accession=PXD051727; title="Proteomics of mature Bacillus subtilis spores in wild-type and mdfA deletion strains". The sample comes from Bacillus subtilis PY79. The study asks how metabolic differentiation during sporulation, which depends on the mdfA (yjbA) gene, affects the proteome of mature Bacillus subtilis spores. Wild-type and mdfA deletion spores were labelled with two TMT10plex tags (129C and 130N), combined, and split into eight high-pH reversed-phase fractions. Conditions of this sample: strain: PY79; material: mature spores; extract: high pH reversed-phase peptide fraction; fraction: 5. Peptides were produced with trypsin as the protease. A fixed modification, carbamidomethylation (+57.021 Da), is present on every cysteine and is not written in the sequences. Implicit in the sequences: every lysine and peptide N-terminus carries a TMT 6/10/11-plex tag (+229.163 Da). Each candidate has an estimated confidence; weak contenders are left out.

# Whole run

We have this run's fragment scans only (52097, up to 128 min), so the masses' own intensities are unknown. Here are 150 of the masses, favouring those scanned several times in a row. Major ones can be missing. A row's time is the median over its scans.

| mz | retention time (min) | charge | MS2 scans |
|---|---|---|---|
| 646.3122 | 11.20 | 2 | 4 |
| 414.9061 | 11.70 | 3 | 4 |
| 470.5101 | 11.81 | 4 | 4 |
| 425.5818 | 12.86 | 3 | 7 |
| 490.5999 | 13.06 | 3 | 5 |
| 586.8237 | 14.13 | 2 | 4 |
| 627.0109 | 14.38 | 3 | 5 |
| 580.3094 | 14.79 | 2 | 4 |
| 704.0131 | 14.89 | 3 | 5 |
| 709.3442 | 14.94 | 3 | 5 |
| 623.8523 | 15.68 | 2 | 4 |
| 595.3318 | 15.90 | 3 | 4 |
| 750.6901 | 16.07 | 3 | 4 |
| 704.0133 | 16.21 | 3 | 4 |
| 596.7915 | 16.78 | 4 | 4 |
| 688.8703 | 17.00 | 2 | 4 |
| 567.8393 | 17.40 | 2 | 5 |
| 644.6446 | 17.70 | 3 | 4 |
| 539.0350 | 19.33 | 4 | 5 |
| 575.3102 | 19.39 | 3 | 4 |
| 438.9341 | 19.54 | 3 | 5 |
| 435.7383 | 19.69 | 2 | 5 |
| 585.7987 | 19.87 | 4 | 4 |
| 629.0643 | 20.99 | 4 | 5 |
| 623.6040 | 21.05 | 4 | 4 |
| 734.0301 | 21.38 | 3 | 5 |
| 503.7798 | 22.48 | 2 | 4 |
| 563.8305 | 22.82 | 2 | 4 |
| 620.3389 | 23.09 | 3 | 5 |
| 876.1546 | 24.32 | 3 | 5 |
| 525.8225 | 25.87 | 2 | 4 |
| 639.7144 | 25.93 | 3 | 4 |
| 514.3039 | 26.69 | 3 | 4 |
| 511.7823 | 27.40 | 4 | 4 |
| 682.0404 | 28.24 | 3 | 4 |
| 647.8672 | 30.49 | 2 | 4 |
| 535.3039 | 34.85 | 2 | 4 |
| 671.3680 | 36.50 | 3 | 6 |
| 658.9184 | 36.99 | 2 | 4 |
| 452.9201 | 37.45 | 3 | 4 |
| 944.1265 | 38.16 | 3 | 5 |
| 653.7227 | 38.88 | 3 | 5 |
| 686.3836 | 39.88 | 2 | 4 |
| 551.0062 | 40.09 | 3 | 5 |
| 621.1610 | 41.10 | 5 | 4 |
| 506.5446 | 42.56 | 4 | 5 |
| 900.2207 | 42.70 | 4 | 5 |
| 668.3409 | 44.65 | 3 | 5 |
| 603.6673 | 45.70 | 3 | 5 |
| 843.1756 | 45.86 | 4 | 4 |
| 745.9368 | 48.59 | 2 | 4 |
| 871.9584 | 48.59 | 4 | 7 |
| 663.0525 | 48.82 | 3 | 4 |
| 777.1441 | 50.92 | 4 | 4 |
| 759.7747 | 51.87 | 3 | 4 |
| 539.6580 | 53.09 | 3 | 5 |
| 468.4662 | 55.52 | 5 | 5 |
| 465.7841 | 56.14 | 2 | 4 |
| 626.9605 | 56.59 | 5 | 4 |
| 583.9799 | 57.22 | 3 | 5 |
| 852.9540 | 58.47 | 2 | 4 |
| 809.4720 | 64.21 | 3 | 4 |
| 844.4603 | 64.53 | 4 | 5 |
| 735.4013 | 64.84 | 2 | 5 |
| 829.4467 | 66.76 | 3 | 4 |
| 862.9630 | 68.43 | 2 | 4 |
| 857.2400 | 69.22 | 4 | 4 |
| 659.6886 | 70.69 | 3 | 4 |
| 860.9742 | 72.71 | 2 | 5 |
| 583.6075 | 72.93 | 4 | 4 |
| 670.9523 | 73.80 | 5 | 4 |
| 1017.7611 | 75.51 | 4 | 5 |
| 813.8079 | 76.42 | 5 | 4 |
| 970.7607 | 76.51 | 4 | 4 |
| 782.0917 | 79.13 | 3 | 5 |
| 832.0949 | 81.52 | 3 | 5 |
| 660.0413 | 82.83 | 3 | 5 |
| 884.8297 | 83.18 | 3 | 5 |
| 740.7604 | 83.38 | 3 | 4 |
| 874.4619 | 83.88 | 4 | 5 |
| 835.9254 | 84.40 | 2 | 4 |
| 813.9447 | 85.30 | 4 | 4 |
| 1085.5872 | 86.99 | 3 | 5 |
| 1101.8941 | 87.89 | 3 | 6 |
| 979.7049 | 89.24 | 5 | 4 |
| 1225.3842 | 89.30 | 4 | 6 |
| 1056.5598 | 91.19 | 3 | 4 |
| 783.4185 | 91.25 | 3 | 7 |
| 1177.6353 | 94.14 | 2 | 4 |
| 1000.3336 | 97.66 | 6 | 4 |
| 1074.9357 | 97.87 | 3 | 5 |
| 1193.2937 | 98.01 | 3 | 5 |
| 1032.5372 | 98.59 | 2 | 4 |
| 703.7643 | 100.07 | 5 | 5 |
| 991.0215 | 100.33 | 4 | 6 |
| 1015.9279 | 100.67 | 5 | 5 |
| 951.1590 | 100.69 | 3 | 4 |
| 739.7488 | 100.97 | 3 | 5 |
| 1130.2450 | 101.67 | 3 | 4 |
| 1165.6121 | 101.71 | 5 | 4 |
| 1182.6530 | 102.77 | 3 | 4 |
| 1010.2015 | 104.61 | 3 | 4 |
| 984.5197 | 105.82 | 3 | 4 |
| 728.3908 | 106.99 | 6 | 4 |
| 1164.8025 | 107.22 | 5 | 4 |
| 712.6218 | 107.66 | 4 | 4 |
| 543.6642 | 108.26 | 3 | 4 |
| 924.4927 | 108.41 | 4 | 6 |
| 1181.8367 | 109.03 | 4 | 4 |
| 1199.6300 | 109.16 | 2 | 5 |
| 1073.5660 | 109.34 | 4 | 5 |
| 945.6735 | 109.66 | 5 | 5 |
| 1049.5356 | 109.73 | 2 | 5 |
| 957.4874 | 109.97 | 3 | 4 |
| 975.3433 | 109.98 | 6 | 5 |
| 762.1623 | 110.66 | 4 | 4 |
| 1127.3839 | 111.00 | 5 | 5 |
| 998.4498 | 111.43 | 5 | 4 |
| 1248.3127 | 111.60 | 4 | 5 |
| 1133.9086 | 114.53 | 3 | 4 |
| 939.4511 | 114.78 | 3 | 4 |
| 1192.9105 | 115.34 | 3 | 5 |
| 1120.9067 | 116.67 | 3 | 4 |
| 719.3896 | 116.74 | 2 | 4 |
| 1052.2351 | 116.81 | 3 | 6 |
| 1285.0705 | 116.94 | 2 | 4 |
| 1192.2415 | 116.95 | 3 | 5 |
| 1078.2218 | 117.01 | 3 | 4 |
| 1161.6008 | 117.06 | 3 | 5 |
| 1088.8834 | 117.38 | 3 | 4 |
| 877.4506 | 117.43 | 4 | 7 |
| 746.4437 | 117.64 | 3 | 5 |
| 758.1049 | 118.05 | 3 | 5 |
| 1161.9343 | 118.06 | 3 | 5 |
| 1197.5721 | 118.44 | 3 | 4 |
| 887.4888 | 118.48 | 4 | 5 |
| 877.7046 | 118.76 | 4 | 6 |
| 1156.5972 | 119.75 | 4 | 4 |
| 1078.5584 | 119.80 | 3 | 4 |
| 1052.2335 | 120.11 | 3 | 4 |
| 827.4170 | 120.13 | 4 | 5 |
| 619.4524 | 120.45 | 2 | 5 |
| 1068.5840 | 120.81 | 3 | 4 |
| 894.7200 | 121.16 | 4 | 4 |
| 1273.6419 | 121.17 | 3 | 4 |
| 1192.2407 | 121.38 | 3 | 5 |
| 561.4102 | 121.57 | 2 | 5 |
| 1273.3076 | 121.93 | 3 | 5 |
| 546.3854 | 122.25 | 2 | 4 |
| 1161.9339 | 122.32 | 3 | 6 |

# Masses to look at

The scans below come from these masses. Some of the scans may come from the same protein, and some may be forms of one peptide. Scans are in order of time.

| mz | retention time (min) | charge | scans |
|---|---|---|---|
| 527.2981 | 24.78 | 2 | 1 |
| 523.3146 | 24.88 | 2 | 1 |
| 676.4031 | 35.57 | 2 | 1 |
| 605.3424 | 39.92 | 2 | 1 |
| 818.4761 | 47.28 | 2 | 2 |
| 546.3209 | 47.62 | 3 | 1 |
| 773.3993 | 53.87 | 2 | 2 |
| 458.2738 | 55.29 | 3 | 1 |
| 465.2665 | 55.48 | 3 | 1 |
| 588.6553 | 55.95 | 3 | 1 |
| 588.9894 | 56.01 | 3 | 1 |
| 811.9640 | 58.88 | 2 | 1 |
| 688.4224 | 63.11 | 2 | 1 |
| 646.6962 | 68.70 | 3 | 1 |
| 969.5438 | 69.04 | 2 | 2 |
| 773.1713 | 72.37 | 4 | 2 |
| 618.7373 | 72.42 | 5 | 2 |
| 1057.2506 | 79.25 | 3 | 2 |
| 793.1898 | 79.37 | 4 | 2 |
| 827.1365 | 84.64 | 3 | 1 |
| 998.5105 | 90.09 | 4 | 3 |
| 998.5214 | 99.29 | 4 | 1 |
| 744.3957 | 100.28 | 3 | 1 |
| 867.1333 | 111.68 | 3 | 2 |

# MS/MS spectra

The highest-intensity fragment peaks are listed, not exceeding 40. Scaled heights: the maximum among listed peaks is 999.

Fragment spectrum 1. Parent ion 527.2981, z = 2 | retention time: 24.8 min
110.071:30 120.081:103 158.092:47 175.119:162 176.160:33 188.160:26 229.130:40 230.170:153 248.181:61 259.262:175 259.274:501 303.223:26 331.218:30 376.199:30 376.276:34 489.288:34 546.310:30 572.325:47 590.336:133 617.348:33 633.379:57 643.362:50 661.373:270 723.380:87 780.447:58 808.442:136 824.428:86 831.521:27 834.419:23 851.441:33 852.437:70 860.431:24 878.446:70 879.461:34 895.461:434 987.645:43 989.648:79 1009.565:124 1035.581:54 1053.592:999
Possible sequences:
- TGTTAFAR (prob. 99%)
Peak assignments: immonium F at 120.081, y1-NH3 at 158.092, y1 at 175.119, y2-NH3 at 229.130, cleaved tag at 230.170, a1 at 303.223, b1 at 331.218, y3-NH3 at 376.199, b3 at 489.288, b4-H2O at 572.325, b4 at 590.336, a5 at 633.379, b5-H2O at 643.362, b5 at 661.373, y7 at 723.380, a6 at 780.447, b6 at 808.442, prec at 1053.592

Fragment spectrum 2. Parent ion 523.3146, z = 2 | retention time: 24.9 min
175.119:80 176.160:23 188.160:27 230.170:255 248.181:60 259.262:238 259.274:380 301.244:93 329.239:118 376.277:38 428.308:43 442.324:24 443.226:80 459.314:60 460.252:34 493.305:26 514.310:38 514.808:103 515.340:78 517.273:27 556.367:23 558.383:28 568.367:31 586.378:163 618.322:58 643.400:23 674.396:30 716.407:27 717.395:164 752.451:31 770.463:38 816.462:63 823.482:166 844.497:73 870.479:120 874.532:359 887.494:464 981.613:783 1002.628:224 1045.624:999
Possible sequences:
- VVSAPSTR (prob. 99%)
Peak assignments: y1 at 175.119, cleaved tag at 230.170, a1 at 301.244, b1 at 329.239, b2 at 428.308, y4-NH3 at 443.226, y4 at 460.252, prec-H2O²⁺ at 514.310, b3 at 515.340, a4 at 558.383, b4-H2O at 568.367, b4 at 586.378, y6 at 618.322, y7 at 717.395, b6-H2O at 752.451, b6 at 770.463, prec at 1045.624

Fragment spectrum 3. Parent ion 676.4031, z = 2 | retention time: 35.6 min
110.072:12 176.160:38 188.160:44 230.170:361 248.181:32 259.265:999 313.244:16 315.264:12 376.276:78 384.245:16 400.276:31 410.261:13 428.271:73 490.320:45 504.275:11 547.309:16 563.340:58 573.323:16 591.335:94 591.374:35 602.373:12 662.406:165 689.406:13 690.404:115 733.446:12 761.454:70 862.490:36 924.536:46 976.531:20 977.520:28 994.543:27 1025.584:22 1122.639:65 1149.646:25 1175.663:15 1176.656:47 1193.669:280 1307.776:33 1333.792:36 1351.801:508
Possible sequences:
- PTYVATNK (prob. 99%)
Peak assignments: cleaved tag at 230.170, y1 at 376.276, a2 at 400.276, b2-H2O at 410.261, b2 at 428.271, y2 at 490.320, a3 at 563.340, b3-H2O at 573.323, b3 at 591.335, y4 at 662.406, b4 at 690.404, b6 at 862.490, y6 at 924.536, b7 at 976.531, y7 at 1025.584, prec at 1351.801

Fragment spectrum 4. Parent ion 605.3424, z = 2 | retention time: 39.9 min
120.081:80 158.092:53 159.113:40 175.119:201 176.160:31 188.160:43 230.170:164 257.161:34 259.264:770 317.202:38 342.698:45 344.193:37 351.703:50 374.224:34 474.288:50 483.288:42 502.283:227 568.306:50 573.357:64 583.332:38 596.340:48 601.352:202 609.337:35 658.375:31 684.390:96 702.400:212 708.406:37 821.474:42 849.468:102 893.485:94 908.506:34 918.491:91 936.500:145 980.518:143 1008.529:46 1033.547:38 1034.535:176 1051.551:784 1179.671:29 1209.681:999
Possible sequences:
- SGQVTFSVR (prob. 99%)
Peak assignments: immonium F at 120.081, y1-NH3 at 158.092, y1 at 175.119, cleaved tag at 230.170, y2-NH3 at 257.161, b1 at 317.202, y3-NH3 at 344.193, b2 at 374.224, a3 at 474.288, b3 at 502.283, a4 at 573.357, prec-H2O²⁺ at 596.340, b4 at 601.352, y5 at 609.337, b5-H2O at 684.390, b5 at 702.400, y6 at 708.406, a6 at 821.474, b6 at 849.468, y8 at 893.485, a7 at 908.506, b7-H2O at 918.491, b7 at 936.500, prec at 1209.681

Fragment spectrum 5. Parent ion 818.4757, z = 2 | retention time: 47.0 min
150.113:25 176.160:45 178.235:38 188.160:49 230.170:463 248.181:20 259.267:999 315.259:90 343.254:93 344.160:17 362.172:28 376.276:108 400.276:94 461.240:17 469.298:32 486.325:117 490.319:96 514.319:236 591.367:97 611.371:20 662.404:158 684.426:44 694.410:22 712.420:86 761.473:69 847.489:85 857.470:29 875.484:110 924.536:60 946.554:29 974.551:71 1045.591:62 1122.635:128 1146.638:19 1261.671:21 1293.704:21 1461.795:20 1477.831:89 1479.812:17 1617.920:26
Compared with scan 3, the neutral mass is about 284.15 Da heavier. The peaks in common include scan 3's y1, y2, y4 and y6. Moved by the same mass: scan 3's b2 to 712.420 (b5 here), b3 to 875.484 (b6 here), b4 to 974.551 (b7 here), b6 to 1146.638 (b9 here).
Possible sequences:
- LGNPTYVATNK (prob. 99%)
Peak assignments: cleaved tag at 230.170, a1 at 315.259, b1 at 343.254, internal PTY-H2O at 344.160, internal PTY at 362.172, y1 at 376.276, b2 at 400.276, internal PTYV at 461.240, a3 at 486.325, y2 at 490.319, b3 at 514.319, y3 at 591.367, b4 at 611.371, y4 at 662.404, a5 at 684.426, b5-H2O at 694.410, b5 at 712.420, y5 at 761.473, a6 at 847.489, b6-H2O at 857.470, b6 at 875.484, y6 at 924.536, a7 at 946.554, b7 at 974.551, b8 at 1045.591, y8 at 1122.635, b9 at 1146.638, y10 at 1293.704

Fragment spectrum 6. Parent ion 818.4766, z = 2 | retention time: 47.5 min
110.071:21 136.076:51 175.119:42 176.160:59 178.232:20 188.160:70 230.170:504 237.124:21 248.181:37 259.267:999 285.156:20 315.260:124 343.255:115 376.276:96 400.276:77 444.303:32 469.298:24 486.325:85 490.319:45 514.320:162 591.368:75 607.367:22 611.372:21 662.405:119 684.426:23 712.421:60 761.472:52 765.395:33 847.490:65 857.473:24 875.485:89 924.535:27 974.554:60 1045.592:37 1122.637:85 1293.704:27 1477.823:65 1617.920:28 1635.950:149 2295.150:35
The same precursor as scan 5. Shared peaks include that scan's y1, y2, y3, y4, y5, y6, y8 and y10.
Possible sequences:
- LGNPTYVATNK (prob. 99%)
Peak assignments: immonium Y at 136.076, cleaved tag at 230.170, a1 at 315.260, b1 at 343.255, y1 at 376.276, b2 at 400.276, a3 at 486.325, y2 at 490.319, b3 at 514.320, y3 at 591.368, b4 at 611.372, y4 at 662.405, a5 at 684.426, b5 at 712.421, y5 at 761.472, a6 at 847.490, b6-H2O at 857.473, b6 at 875.485, y6 at 924.535, b7 at 974.554, b8 at 1045.592, y8 at 1122.637, y10 at 1293.704, prec at 1635.950

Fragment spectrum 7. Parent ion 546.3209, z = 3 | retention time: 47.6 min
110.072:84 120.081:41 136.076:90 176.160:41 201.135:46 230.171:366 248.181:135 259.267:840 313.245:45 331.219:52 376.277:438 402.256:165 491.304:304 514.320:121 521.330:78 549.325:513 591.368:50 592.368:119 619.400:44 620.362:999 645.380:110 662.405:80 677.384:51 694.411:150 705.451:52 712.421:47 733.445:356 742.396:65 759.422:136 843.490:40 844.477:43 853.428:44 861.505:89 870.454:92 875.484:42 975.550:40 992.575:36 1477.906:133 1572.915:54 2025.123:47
Possible sequences:
- LGNPTYVATNK as its M+1 isotope (prob. 99%)
Peak assignments: immonium Y at 136.076, cleaved tag at 230.171, y1 at 376.277, b3 at 514.320, y3 at 591.368, y3 13C at 592.368, y4-NH3 at 645.380, y4 at 662.405, b5-H2O at 694.411, b5 at 712.421, b6 at 875.484

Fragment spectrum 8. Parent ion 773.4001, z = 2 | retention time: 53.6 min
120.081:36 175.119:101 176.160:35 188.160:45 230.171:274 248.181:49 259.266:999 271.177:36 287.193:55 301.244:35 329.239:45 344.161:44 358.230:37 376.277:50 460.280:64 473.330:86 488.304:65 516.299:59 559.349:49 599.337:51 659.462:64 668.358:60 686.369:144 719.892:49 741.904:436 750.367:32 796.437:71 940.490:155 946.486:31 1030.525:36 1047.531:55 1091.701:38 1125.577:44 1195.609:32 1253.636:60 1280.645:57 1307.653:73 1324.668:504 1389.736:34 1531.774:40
Possible sequences:
- GAGTM(+15.99)SPYTFLR (prob. 90%)
Peak assignments: immonium F at 120.081, y1 at 175.119, cleaved tag at 230.171, y2-NH3 at 271.177, b1 at 287.193, b2 at 358.230, a4 at 488.304, b4 at 516.299, b5-CH4SO at 599.337, b6-CH4SO at 686.369, b6 at 750.367, y6 at 796.437, b8-CH4SO at 946.486, b9-CH4SO at 1047.531, y11-CH4SO at 1195.609

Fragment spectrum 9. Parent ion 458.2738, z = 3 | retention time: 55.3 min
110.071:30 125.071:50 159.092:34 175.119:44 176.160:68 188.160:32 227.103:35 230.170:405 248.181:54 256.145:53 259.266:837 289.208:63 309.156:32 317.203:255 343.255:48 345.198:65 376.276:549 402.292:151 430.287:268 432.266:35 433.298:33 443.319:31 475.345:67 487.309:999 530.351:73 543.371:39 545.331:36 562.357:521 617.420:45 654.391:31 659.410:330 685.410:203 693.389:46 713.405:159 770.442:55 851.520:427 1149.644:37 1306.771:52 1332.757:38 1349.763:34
Possible sequences:
- SIGPEPWK as its M+1 isotope (prob. 99%)
Peak assignments: immonium W at 159.092, internal PE at 227.103, cleaved tag at 230.170, a1 at 289.208, b1 at 317.203, y1 at 376.276, a2 at 402.292, b2 at 430.287, b3 at 487.309, y2-NH3 at 545.331, y2 at 562.357, y3 at 659.410, a5 at 685.410, b5 at 713.405, y4-H2O at 770.442

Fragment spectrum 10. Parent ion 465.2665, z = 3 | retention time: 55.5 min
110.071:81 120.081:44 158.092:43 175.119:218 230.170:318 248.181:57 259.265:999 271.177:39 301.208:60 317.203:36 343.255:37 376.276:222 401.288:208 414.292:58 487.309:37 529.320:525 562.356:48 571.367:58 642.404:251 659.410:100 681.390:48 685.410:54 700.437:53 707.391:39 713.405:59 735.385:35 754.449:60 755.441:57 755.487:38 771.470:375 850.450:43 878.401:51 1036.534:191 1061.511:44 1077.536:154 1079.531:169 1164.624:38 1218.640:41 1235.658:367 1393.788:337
Possible sequences:
- SIGPEPWK with a sodium ion in place of a proton (+21.982 Da); the site is not settled (prob. 40%)
Peak assignments: cleaved tag at 230.170, b1 at 317.203, y1 at 376.276, b3 at 487.309, y2 at 562.356, y3 at 659.410, a5 at 707.391, b5 at 735.385, prec at 1393.788

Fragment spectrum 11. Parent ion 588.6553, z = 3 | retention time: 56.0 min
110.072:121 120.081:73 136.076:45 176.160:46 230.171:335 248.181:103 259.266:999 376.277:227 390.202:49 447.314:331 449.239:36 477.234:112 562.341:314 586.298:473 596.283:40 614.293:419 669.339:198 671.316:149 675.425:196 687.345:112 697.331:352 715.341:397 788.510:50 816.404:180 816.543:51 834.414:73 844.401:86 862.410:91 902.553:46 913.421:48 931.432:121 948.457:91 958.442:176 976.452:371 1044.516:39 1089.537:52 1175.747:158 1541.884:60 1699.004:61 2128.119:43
Possible sequences:
- CSHTFNLLDAK (prob. 99%)
Peak assignments: immonium H at 110.072, immonium F at 120.081, cleaved tag at 230.171, y1 at 376.277, b1 at 390.202, y2 at 447.314, a2 at 449.239, b2 at 477.234, y3 at 562.341, a3 at 586.298, b3-H2O at 596.283, b3 at 614.293, y4 at 675.425, a4 at 687.345, b4-H2O at 697.331, b4 at 715.341, y5 at 788.510, a5 at 834.414, b5-H2O at 844.401, b5 at 862.410, y6 at 902.553, a6 at 948.457, b6-H2O at 958.442, b6 at 976.452, b7 at 1089.537

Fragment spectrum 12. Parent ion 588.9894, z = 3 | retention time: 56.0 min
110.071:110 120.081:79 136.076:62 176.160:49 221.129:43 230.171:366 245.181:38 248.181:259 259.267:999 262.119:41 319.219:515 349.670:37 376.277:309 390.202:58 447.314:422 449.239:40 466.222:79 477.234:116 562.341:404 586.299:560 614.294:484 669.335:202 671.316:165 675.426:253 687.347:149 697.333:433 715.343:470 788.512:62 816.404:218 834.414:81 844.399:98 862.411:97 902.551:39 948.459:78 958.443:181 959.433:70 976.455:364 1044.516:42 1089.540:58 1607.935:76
Possible sequences:
- CSHTFNLLDAK as its M+1 isotope (prob. 99%)
Peak assignments: immonium H at 110.071, immonium F at 120.081, cleaved tag at 230.171, internal FN at 262.119, y1 at 376.277, b1 at 390.202, y2 at 447.314, a2 at 449.239, b2 at 477.234, y3 at 562.341, a3 at 586.299, b3 at 614.294, y4 at 675.426, a4 at 687.347, b4-H2O at 697.333, b4 at 715.343, y5 at 788.512, a5 at 834.414, b5-H2O at 844.399, b5 at 862.411, y6 at 902.551, a6 at 948.459, b6-H2O at 958.443, b6-NH3 at 959.433, b6 at 976.455, b7 at 1089.540

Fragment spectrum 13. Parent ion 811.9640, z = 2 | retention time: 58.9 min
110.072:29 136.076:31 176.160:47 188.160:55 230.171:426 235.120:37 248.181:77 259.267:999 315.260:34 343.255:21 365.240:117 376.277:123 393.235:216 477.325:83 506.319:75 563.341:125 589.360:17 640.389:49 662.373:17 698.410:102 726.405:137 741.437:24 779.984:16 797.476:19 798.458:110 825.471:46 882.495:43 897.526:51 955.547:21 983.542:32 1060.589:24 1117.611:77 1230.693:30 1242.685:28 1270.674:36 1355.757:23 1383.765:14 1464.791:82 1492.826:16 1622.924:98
Possible sequences:
- YIGYVGTYTK (prob. 99%)
Peak assignments: immonium Y at 136.076, cleaved tag at 230.171, a1 at 365.240, y1 at 376.277, b1 at 393.235, y2 at 477.325, b2 at 506.319, b3 at 563.341, y3 at 640.389, a4 at 698.410, b4 at 726.405, y4 at 741.437, a5 at 797.476, y5 at 798.458, b5 at 825.471, b6 at 882.495, y6 at 897.526, a7 at 955.547, b7 at 983.542, y7 at 1060.589, y8 at 1117.611, y9 at 1230.693, prec at 1622.924

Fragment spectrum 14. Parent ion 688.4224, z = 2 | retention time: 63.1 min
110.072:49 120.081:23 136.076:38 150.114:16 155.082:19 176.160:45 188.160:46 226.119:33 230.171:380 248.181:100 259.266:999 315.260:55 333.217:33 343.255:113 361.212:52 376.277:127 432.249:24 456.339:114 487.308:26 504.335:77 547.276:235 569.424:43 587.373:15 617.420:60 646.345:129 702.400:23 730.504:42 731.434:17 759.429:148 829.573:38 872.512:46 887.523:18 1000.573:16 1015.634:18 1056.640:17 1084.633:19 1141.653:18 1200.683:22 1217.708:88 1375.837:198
Possible sequences:
- MADVLIQK (prob. 99%)
Peak assignments: cleaved tag at 230.171, a1 at 333.217, b1 at 361.212, y1 at 376.277, b2 at 432.249, y2-NH3 at 487.308, y2 at 504.335, b3 at 547.276, y3 at 617.420, b4 at 646.345, y4 at 730.504, a5 at 731.434, b5 at 759.429, y5 at 829.573, b6 at 872.512, b7 at 1000.573, y7 at 1015.634, prec at 1375.837

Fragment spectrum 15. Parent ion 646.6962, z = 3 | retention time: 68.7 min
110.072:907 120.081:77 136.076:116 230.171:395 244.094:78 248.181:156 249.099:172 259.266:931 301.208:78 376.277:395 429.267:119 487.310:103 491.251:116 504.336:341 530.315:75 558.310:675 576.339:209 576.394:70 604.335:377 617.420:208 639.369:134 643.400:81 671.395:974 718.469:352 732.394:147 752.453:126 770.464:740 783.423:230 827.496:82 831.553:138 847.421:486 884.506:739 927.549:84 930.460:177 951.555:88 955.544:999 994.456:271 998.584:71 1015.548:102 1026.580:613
Possible sequences:
- M(+15.99)NIQDM(+15.99)ILTLQK (prob. 99%)
Peak assignments: cleaved tag at 230.171, y1 at 376.277, y2-NH3 at 487.310, b2 at 491.251, y2 at 504.336, a3 at 576.339, b3 at 604.335, y3 at 617.420, y4 at 718.469, b4 at 732.394, b5-CH4SO at 783.423, y5 at 831.553, b5 at 847.421, b6-CH4SO at 930.460, b6 at 994.456

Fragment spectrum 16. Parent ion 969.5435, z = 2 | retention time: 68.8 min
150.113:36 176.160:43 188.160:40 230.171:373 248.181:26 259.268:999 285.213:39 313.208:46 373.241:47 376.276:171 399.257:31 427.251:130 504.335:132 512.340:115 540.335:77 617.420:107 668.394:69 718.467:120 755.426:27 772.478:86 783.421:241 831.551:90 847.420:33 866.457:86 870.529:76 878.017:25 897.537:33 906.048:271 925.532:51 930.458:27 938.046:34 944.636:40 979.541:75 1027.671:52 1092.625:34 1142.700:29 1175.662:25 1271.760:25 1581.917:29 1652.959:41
Same neutral mass as scan 15, in a different charge state and at about the same time. Shared peaks include that scan's b5, y1, y2, y3, y4 and y5.
Possible sequences:
- M(+15.99)NIQDM(+15.99)ILTLQK (prob. 99%)
Peak assignments: cleaved tag at 230.171, y1 at 376.276, b2-CH4SO at 427.251, y2 at 504.335, b3-CH4SO at 540.335, y3 at 617.420, b4-CH4SO at 668.394, y4 at 718.467, b5-CH4SO at 783.421, y5 at 831.551, b5 at 847.420, b6-CH4SO at 930.458, y6 at 944.636, y7-CH4SO at 1027.671, y8-CH4SO at 1142.700

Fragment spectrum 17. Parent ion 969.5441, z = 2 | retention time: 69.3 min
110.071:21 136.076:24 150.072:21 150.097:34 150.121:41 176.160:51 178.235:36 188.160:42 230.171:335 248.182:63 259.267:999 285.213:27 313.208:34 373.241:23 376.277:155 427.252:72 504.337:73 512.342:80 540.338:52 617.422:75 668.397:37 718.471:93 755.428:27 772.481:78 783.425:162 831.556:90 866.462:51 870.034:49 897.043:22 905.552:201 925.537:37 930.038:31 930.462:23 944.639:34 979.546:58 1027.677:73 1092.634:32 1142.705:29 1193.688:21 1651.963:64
Same precursor as scan 16 and at about the same time. Shared peaks include scan 16's y1, y2, y3, y4, y5 and y6.
Possible sequences:
- M(+15.99)NIQDM(+15.99)ILTLQK (prob. 99%)
Peak assignments: cleaved tag at 230.171, y1 at 376.277, b2-CH4SO at 427.252, y2 at 504.337, b3-CH4SO at 540.338, y3 at 617.422, b4-CH4SO at 668.397, y4 at 718.471, b5-CH4SO at 783.425, y5 at 831.556, b6-CH4SO at 930.462, y6 at 944.639, y7-CH4SO at 1027.677, y8-CH4SO at 1142.705

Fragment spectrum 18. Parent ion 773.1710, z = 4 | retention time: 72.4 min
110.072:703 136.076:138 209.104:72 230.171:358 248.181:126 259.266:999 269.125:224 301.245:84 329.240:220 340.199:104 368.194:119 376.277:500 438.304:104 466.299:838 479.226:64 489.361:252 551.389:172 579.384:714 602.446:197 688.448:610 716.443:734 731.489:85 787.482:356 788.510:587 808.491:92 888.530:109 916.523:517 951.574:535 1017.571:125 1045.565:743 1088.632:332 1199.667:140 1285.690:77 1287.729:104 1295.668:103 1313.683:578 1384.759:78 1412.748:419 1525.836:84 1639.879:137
Possible sequences:
- VHIHAEEPGNVLNYAQHYGELIK (prob. 99%)
Peak assignments: immonium H at 110.072, immonium Y at 136.076, internal HA at 209.104, cleaved tag at 230.171, internal PGN at 269.125, a1 at 301.245, b1 at 329.240, internal PGNV at 368.194, y1 at 376.277, a2 at 438.304, b2 at 466.299, y2 at 489.361, a3 at 551.389, b3 at 579.384, y3 at 602.446, a4 at 688.448, b4 at 716.443, y4 at 731.489, b5 at 787.482, y5 at 788.510, a6 at 888.530, b6 at 916.523, y6 at 951.574, a7 at 1017.571, b7 at 1045.565, y7 at 1088.632, y8-NH3 at 1199.667, a10 at 1285.690, y9 at 1287.729, b10-H2O at 1295.668, b10 at 1313.683, a11 at 1384.759, b11 at 1412.748, b12 at 1525.836, b13 at 1639.879

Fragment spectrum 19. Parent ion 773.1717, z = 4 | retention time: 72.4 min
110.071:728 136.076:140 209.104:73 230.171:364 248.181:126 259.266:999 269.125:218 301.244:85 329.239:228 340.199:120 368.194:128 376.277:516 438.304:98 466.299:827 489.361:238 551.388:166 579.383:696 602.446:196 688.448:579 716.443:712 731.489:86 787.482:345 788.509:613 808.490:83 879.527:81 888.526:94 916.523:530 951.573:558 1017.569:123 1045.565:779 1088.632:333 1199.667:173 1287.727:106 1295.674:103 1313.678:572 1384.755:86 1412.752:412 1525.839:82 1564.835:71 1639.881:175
Same precursor as scan 18 and at about the same time. The peaks in common include scan 18's y1, y2, y3, y4, y5, y6, y7 and y9.
Possible sequences:
- VHIHAEEPGNVLNYAQHYGELIK (prob. 99%)
Peak assignments: immonium H at 110.071, immonium Y at 136.076, internal HA at 209.104, cleaved tag at 230.171, internal PGN at 269.125, a1 at 301.244, b1 at 329.239, internal PGNV at 368.194, y1 at 376.277, a2 at 438.304, b2 at 466.299, y2 at 489.361, a3 at 551.388, b3 at 579.383, y3 at 602.446, a4 at 688.448, b4 at 716.443, y4 at 731.489, b5 at 787.482, y5 at 788.509, a6 at 888.526, b6 at 916.523, y6 at 951.573, a7 at 1017.569, b7 at 1045.565, y7 at 1088.632, y8-NH3 at 1199.667, y9 at 1287.727, b10-H2O at 1295.674, b10 at 1313.678, a11 at 1384.755, b11 at 1412.752, b12 at 1525.839, y11 at 1564.835, b13 at 1639.881

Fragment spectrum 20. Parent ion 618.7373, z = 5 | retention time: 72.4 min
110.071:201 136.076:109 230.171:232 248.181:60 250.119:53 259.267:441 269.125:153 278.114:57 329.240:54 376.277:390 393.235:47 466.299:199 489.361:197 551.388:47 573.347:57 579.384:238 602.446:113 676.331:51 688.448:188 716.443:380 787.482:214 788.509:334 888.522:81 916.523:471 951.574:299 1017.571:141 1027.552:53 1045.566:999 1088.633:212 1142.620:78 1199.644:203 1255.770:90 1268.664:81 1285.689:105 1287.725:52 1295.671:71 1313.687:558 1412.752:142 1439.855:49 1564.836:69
Same neutral mass as scan 18, at another charge and at about the same time. The peaks in common include that scan's b11, y1, y2, y3, y5, y6, y7 and y9.
Possible sequences:
- VHIHAEEPGNVLNYAQHYGELIK (prob. 99%)
Peak assignments: immonium H at 110.071, immonium Y at 136.076, cleaved tag at 230.171, internal NY-CO at 250.119, internal PGN at 269.125, internal NY at 278.114, b1 at 329.240, y1 at 376.277, b2 at 466.299, y2 at 489.361, a3 at 551.388, b3 at 579.384, y3 at 602.446, a4 at 688.448, b4 at 716.443, b5 at 787.482, y5 at 788.509, a6 at 888.522, b6 at 916.523, y6 at 951.574, a7 at 1017.571, b7-H2O at 1027.552, b7 at 1045.566, y7 at 1088.633, b8 at 1142.620, b9 at 1199.644, a10 at 1285.689, y9 at 1287.725, b10-H2O at 1295.671, b10 at 1313.687, b11 at 1412.752, y11 at 1564.836

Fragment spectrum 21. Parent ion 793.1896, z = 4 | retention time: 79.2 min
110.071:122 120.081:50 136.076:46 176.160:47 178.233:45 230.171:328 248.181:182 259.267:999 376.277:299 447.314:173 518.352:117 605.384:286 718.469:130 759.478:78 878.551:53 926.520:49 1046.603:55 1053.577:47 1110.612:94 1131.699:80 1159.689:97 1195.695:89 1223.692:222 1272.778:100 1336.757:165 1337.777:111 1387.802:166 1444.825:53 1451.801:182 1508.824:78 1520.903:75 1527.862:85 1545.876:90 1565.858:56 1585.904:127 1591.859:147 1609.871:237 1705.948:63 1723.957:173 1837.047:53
Possible sequences:
- KGDFM(+15.99)GILN(+0.98)GTIIGTSENQLSAAK (prob. 95%)
Peak assignments: immonium F at 120.081, cleaved tag at 230.171, y1 at 376.277, y2 at 447.314, y3 at 518.352, y4 at 605.384, y5 at 718.469, b3 at 759.478, b6-CH4SO at 1046.603, b5 at 1053.577, b6 at 1110.612, b7-CH4SO at 1159.689, a7 at 1195.695, b7 at 1223.692, b8-CH4SO at 1272.778, b9-CH4SO at 1387.802, b10-CH4SO at 1444.825, b9 at 1451.801, b10 at 1508.824, b11-CH4SO at 1545.876, b11-H2O at 1591.859, b11 at 1609.871

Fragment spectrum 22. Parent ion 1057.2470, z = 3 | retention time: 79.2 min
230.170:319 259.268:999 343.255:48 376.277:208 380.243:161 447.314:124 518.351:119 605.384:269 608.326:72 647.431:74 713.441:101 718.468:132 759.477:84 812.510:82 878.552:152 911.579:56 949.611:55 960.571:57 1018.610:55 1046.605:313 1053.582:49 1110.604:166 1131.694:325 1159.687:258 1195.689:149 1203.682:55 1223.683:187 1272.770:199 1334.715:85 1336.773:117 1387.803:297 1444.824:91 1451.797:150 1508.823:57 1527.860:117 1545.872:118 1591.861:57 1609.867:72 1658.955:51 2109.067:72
The same neutral mass as scan 21, in a different charge state and at about the same time. The peaks in common include that scan's b9, b10, b11, y1, y2, y3, y4 and y5.
Possible sequences:
- KGDFM(+15.99)GILN(+0.98)GTIIGTSENQLSAAK (prob. 99%)
Peak assignments: cleaved tag at 230.170, y1 at 376.277, b3²⁺ at 380.243, y2 at 447.314, y3 at 518.351, y4 at 605.384, y5 at 718.468, b3 at 759.477, y7 at 960.571, b6-CH4SO at 1046.605, b5 at 1053.582, b6 at 1110.604, b7-CH4SO at 1159.687, a7 at 1195.689, b7 at 1223.683, b8-CH4SO at 1272.770, y11 at 1334.715, b8 at 1336.773, b9-CH4SO at 1387.803, b10-CH4SO at 1444.824, b9 at 1451.797, b10 at 1508.823, b11-CH4SO at 1545.872, b11-H2O at 1591.861, b11 at 1609.867, b12-CH4SO at 1658.955

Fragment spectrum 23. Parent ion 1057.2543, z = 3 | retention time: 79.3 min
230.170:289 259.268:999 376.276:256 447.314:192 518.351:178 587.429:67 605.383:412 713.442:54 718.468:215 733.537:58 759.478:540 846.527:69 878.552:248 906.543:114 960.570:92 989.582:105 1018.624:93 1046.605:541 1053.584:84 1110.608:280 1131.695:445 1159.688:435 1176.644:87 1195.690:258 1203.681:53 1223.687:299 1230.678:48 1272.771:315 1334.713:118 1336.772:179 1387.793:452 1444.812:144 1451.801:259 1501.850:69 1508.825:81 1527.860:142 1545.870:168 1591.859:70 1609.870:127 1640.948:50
Same neutral mass as scan 21, at another charge and at about the same time. The peaks in common include scan 21's b9, b10, b11, y1, y2, y3, y4 and y5.
Possible sequences:
- KGDFM(+15.99)GILN(+0.98)GTIIGTSENQLSAAK (prob. 99%)
Peak assignments: cleaved tag at 230.170, y1 at 376.276, y2 at 447.314, y3 at 518.351, b1 at 587.429, y4 at 605.383, y5 at 718.468, b3 at 759.478, y6 at 846.527, a4 at 878.552, b4 at 906.543, y7 at 960.570, b5-CH4SO at 989.582, b6-CH4SO at 1046.605, b5 at 1053.584, b6 at 1110.608, b7-CH4SO at 1159.688, y9 at 1176.644, a7 at 1195.690, b7 at 1223.687, b8-CH4SO at 1272.771, y11 at 1334.713, b8 at 1336.772, b9-CH4SO at 1387.793, b9 at 1451.801, b10 at 1508.825, b11-CH4SO at 1545.870, b11-H2O at 1591.859, b11 at 1609.870

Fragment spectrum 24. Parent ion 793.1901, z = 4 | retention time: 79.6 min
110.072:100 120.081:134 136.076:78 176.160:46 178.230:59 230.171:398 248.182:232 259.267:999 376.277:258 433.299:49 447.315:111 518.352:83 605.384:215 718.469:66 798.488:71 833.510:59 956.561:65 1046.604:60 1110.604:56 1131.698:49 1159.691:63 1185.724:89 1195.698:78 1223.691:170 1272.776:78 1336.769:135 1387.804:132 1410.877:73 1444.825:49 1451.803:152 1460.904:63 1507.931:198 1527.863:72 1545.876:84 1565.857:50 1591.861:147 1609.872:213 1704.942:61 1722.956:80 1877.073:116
The same precursor as scan 21 and at about the same time. Recurring here: that scan's b7, b9, b11, y1, y2, y3, y4 and y5.
Possible sequences:
- KGDFM(+15.99)GILN(+0.98)GTIIGTSENQLSAAK (prob. 90%)
Peak assignments: immonium F at 120.081, cleaved tag at 230.171, y1 at 376.277, y2 at 447.315, y3 at 518.352, y4 at 605.384, y5 at 718.469, b6-CH4SO at 1046.604, b6 at 1110.604, b7-CH4SO at 1159.691, a7 at 1195.698, b7 at 1223.691, b8-CH4SO at 1272.776, b8 at 1336.769, b9-CH4SO at 1387.804, b10-CH4SO at 1444.825, b9 at 1451.803, b11-CH4SO at 1545.876, b11-H2O at 1591.861, b11 at 1609.872, b12-H2O at 1704.942, b12 at 1722.956

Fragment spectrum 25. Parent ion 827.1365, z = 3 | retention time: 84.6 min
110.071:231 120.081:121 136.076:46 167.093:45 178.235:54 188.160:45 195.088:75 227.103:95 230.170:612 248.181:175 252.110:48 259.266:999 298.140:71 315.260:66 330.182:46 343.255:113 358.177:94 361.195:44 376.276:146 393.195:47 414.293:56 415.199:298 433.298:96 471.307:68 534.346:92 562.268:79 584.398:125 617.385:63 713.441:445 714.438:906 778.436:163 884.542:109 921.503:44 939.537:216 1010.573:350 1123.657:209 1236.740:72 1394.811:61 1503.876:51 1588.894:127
Possible sequences:
- LAGLEPEALLTGHGIPM(+15.99)TGK (prob. 99%)
Peak assignments: immonium H at 110.071, cleaved tag at 230.170, internal GHG at 252.110, internal PEA at 298.140, a1 at 315.260, b1 at 343.255, y1 at 376.276, b2 at 414.293, internal GIPM(+15.99) at 415.199, y2 at 433.298, y3 at 534.346, b4 at 584.398, y4-CH4SO at 617.385, b5 at 713.441, y5-CH4SO at 714.438, y5 at 778.436, y7-CH4SO at 884.542, b7 at 939.537, b8 at 1010.573, b9 at 1123.657, b10 at 1236.740, b12 at 1394.811, b14 at 1588.894

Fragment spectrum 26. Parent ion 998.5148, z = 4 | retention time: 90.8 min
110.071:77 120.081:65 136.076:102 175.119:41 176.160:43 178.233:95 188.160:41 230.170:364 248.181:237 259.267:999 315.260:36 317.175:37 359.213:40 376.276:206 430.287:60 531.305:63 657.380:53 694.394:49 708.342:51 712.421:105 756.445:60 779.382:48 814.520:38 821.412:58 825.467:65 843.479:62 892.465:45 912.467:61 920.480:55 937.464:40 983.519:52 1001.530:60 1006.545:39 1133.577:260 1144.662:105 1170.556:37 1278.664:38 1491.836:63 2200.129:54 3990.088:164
Possible sequences:
- TVPQGMSALLAFNPDQEAEANEANM(+15.99)LSAIQQVK as its M+1 isotope (prob. 45%)
Peak assignments: immonium F at 120.081, cleaved tag at 230.170, y1 at 376.276, b2 at 430.287, b5 at 712.421, b7-H2O at 912.467, y15-NH3²⁺ at 937.464, b8-H2O at 983.519, b8 at 1001.530

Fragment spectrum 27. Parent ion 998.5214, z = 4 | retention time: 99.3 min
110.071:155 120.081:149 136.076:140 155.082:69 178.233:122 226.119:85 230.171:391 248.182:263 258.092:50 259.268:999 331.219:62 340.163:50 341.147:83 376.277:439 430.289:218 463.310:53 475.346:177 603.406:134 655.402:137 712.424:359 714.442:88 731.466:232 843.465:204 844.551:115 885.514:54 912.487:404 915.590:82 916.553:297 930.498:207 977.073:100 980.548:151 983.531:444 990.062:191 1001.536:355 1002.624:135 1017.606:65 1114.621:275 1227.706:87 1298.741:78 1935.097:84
Possible sequences:
- TVPQGMSALLAFNPDQEAEANEANM(+15.99)LSAIQQVK as its M+1 isotope (prob. 80%)
- TVPQGMSALLAFN(+0.98)PDQEAEANEANM(+15.99)LSAIQQVK (prob. 5%)
- TVPQGMSALLAFNPDQEAEANEAN(+0.98)M(+15.99)LSAIQQVK (prob. 5%)
- TVPQGMSALLAFNPDQEAEAN(+0.98)EANM(+15.99)LSAIQQVK (prob. 5%)
Peak assignments for the first candidate: immonium F at 120.081, internal PQ at 226.119, cleaved tag at 230.171, b1 at 331.219, internal PDQ at 341.147, y1 at 376.277, b2 at 430.289, y2 at 475.346, y3 at 603.406, b4 at 655.402, b5 at 712.424, y4-NH3 at 714.442, y4 at 731.466, b6 at 843.465, y5 at 844.551, b7-H2O at 912.487, y6 at 915.590, b7 at 930.498, b8-H2O at 983.531, b8 at 1001.536, y7 at 1002.624, b9 at 1114.621, b10 at 1227.706, b11 at 1298.741

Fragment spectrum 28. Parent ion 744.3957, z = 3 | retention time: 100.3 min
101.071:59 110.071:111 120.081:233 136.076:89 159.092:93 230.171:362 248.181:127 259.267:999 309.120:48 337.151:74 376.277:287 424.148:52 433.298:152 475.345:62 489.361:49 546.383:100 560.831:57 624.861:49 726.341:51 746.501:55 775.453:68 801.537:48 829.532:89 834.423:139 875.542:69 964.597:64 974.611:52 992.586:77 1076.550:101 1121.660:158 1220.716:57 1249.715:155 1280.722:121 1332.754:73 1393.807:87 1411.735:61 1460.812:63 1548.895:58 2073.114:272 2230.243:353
Possible sequences:
- ENVFDLEWTSGFTVK as its M+1 isotope (prob. 65%)
Peak assignments: immonium F at 120.081, immonium W at 159.092, cleaved tag at 230.171, y1 at 376.277, y2 at 475.345, b5 at 834.423, b7 at 1076.550

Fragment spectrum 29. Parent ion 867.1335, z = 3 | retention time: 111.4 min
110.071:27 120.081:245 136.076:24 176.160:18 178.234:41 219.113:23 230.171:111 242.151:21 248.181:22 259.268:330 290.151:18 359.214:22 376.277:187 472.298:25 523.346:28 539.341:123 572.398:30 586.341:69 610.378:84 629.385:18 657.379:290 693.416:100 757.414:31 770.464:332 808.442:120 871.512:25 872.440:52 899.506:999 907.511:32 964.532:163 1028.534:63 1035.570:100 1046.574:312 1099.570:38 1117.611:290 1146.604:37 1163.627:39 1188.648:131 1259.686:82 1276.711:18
Possible sequences:
- EINALEFAAALQAGVDM(+15.99)AYK (prob. 99%)
Peak assignments: immonium F at 120.081, immonium Y at 136.076, internal FA at 219.113, cleaved tag at 230.171, internal LQ at 242.151, internal FAA at 290.151, b1 at 359.214, y1 at 376.277, b2 at 472.298, y2 at 539.341, b3 at 586.341, y3 at 610.378, a4 at 629.385, b4 at 657.379, y4-CH4SO at 693.416, y4 at 757.414, b5 at 770.464, y5-CH4SO at 808.442, a6 at 871.512, y5 at 872.440, b6 at 899.506, y6-CH4SO at 907.511, y7-CH4SO at 964.532, y7 at 1028.534, y8-CH4SO at 1035.570, b7 at 1046.574, y8 at 1099.570, b8 at 1117.611, y9-CH4SO at 1163.627, b9 at 1188.648, b10 at 1259.686, y10-CH4SO at 1276.711

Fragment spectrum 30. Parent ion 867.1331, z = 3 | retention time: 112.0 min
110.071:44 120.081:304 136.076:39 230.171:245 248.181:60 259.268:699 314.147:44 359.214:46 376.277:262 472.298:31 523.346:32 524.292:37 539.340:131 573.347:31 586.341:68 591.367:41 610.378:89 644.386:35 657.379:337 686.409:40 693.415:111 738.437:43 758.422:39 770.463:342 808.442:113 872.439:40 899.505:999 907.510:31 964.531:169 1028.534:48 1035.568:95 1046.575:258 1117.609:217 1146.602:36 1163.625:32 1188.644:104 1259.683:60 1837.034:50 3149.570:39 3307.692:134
The same precursor as scan 29. The peaks in common include that scan's b8, b9, b10, y1, y2, y3, y5 and y7.
Possible sequences:
- EINALEFAAALQAGVDM(+15.99)AYK (prob. 99%)
Peak assignments: immonium F at 120.081, immonium Y at 136.076, cleaved tag at 230.171, b1 at 359.214, y1 at 376.277, b2 at 472.298, y2 at 539.340, b3 at 586.341, y3 at 610.378, b4 at 657.379, y4-CH4SO at 693.415, b5 at 770.463, y5-CH4SO at 808.442, y5 at 872.439, b6 at 899.505, y6-CH4SO at 907.510, y7-CH4SO at 964.531, y7 at 1028.534, y8-CH4SO at 1035.568, b7 at 1046.575, b8 at 1117.609, y9-CH4SO at 1163.625, b9 at 1188.644, b10 at 1259.683

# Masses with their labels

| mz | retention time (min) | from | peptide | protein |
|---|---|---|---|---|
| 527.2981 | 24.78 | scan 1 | TGTTAFAR | ilvH |
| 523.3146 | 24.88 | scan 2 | VVSAPSTR | ilvH |
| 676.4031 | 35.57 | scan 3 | PTYVATNK | pgl |
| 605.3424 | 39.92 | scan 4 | SGQVTFSVR | yloV |
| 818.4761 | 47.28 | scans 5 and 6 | LGNPTYVATNK | pgl |
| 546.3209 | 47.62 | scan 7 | LGNPTYVATNK as its M+1 isotope | pgl |
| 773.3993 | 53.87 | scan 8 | GAGTM(+15.99)SPYTFLR | glyQ |
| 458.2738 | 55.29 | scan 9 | SIGPEPWK as its M+1 isotope | glyQ |
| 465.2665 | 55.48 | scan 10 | SIGPEPWK plus a sodium ion in place of a proton (+21.982 Da), site not determined (only a guess) | glyQ, if the peptide is right |
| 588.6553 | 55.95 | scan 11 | CSHTFNLLDAK | glyQ |
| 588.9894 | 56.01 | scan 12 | CSHTFNLLDAK as its M+1 isotope | glyQ |
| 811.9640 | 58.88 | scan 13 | YIGYVGTYTK | pgl |
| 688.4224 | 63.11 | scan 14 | MADVLIQK | yflN |
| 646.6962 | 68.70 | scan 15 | M(+15.99)NIQDM(+15.99)ILTLQK | glyQ |
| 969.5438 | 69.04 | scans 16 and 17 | M(+15.99)NIQDM(+15.99)ILTLQK | glyQ |
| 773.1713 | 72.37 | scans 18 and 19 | VHIHAEEPGNVLNYAQHYGELIK | yloV |
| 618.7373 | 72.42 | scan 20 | VHIHAEEPGNVLNYAQHYGELIK | yloV |
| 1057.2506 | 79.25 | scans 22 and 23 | KGDFM(+15.99)GILN(+0.98)GTIIGTSENQLSAAK | yloV |
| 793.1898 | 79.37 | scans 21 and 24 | KGDFM(+15.99)GILN(+0.98)GTIIGTSENQLSAAK | yloV |
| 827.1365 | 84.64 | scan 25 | LAGLEPEALLTGHGIPM(+15.99)TGK | yflN |
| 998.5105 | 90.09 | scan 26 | TVPQGMSALLAFNPDQEAEANEANM(+15.99)LSAIQQVK as its M+1 isotope (only a guess) | yloV, if the peptide is right |
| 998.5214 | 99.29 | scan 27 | TVPQGMSALLAFNPDQEAEANEANM(+15.99)LSAIQQVK as its M+1 isotope (uncertain) | yloV |
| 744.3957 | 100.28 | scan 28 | ENVFDLEWTSGFTVK as its M+1 isotope (uncertain) | glyQ, if the peptide is right |
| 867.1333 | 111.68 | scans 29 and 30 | EINALEFAAALQAGVDM(+15.99)AYK | yloV |

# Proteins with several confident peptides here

- Scans 1 and 2: 2 peptides of Acetolactate synthase small subunit (ilvH, P37252). These scans cover residues 92-99 and 150-157 of its 172 residues.
- Scans 3, 5, 6, 7 and 13: 3 peptides of 6-phosphogluconolactonase (pgl, O34499). These scans cover residues 4-13 and 40-50 of its 349 residues.
- Scans 4, 18, 19, 20, 21, 22, 23, 24, 27, 29 and 30: 5 peptides of Protein YloV (yloV, O34751). These scans cover residues 104-123, 284-306, 418-459 and 470-493 of its 553 residues. Scan 26 may belong here too.
- Scans 8, 9, 11, 12, 15, 16 and 17: 4 peptides of Glycine--tRNA ligase alpha subunit (glyQ, P54380). These scans cover residues 1-12, 30-49 and 239-249 of its 295 residues. Scans 10 and 28 may belong here too.
- Scans 14 and 25: 2 peptides of Probable metallo-hydrolase YflN (yflN, O34409). These scans cover residues 198-205 and 229-248 of its 264 residues.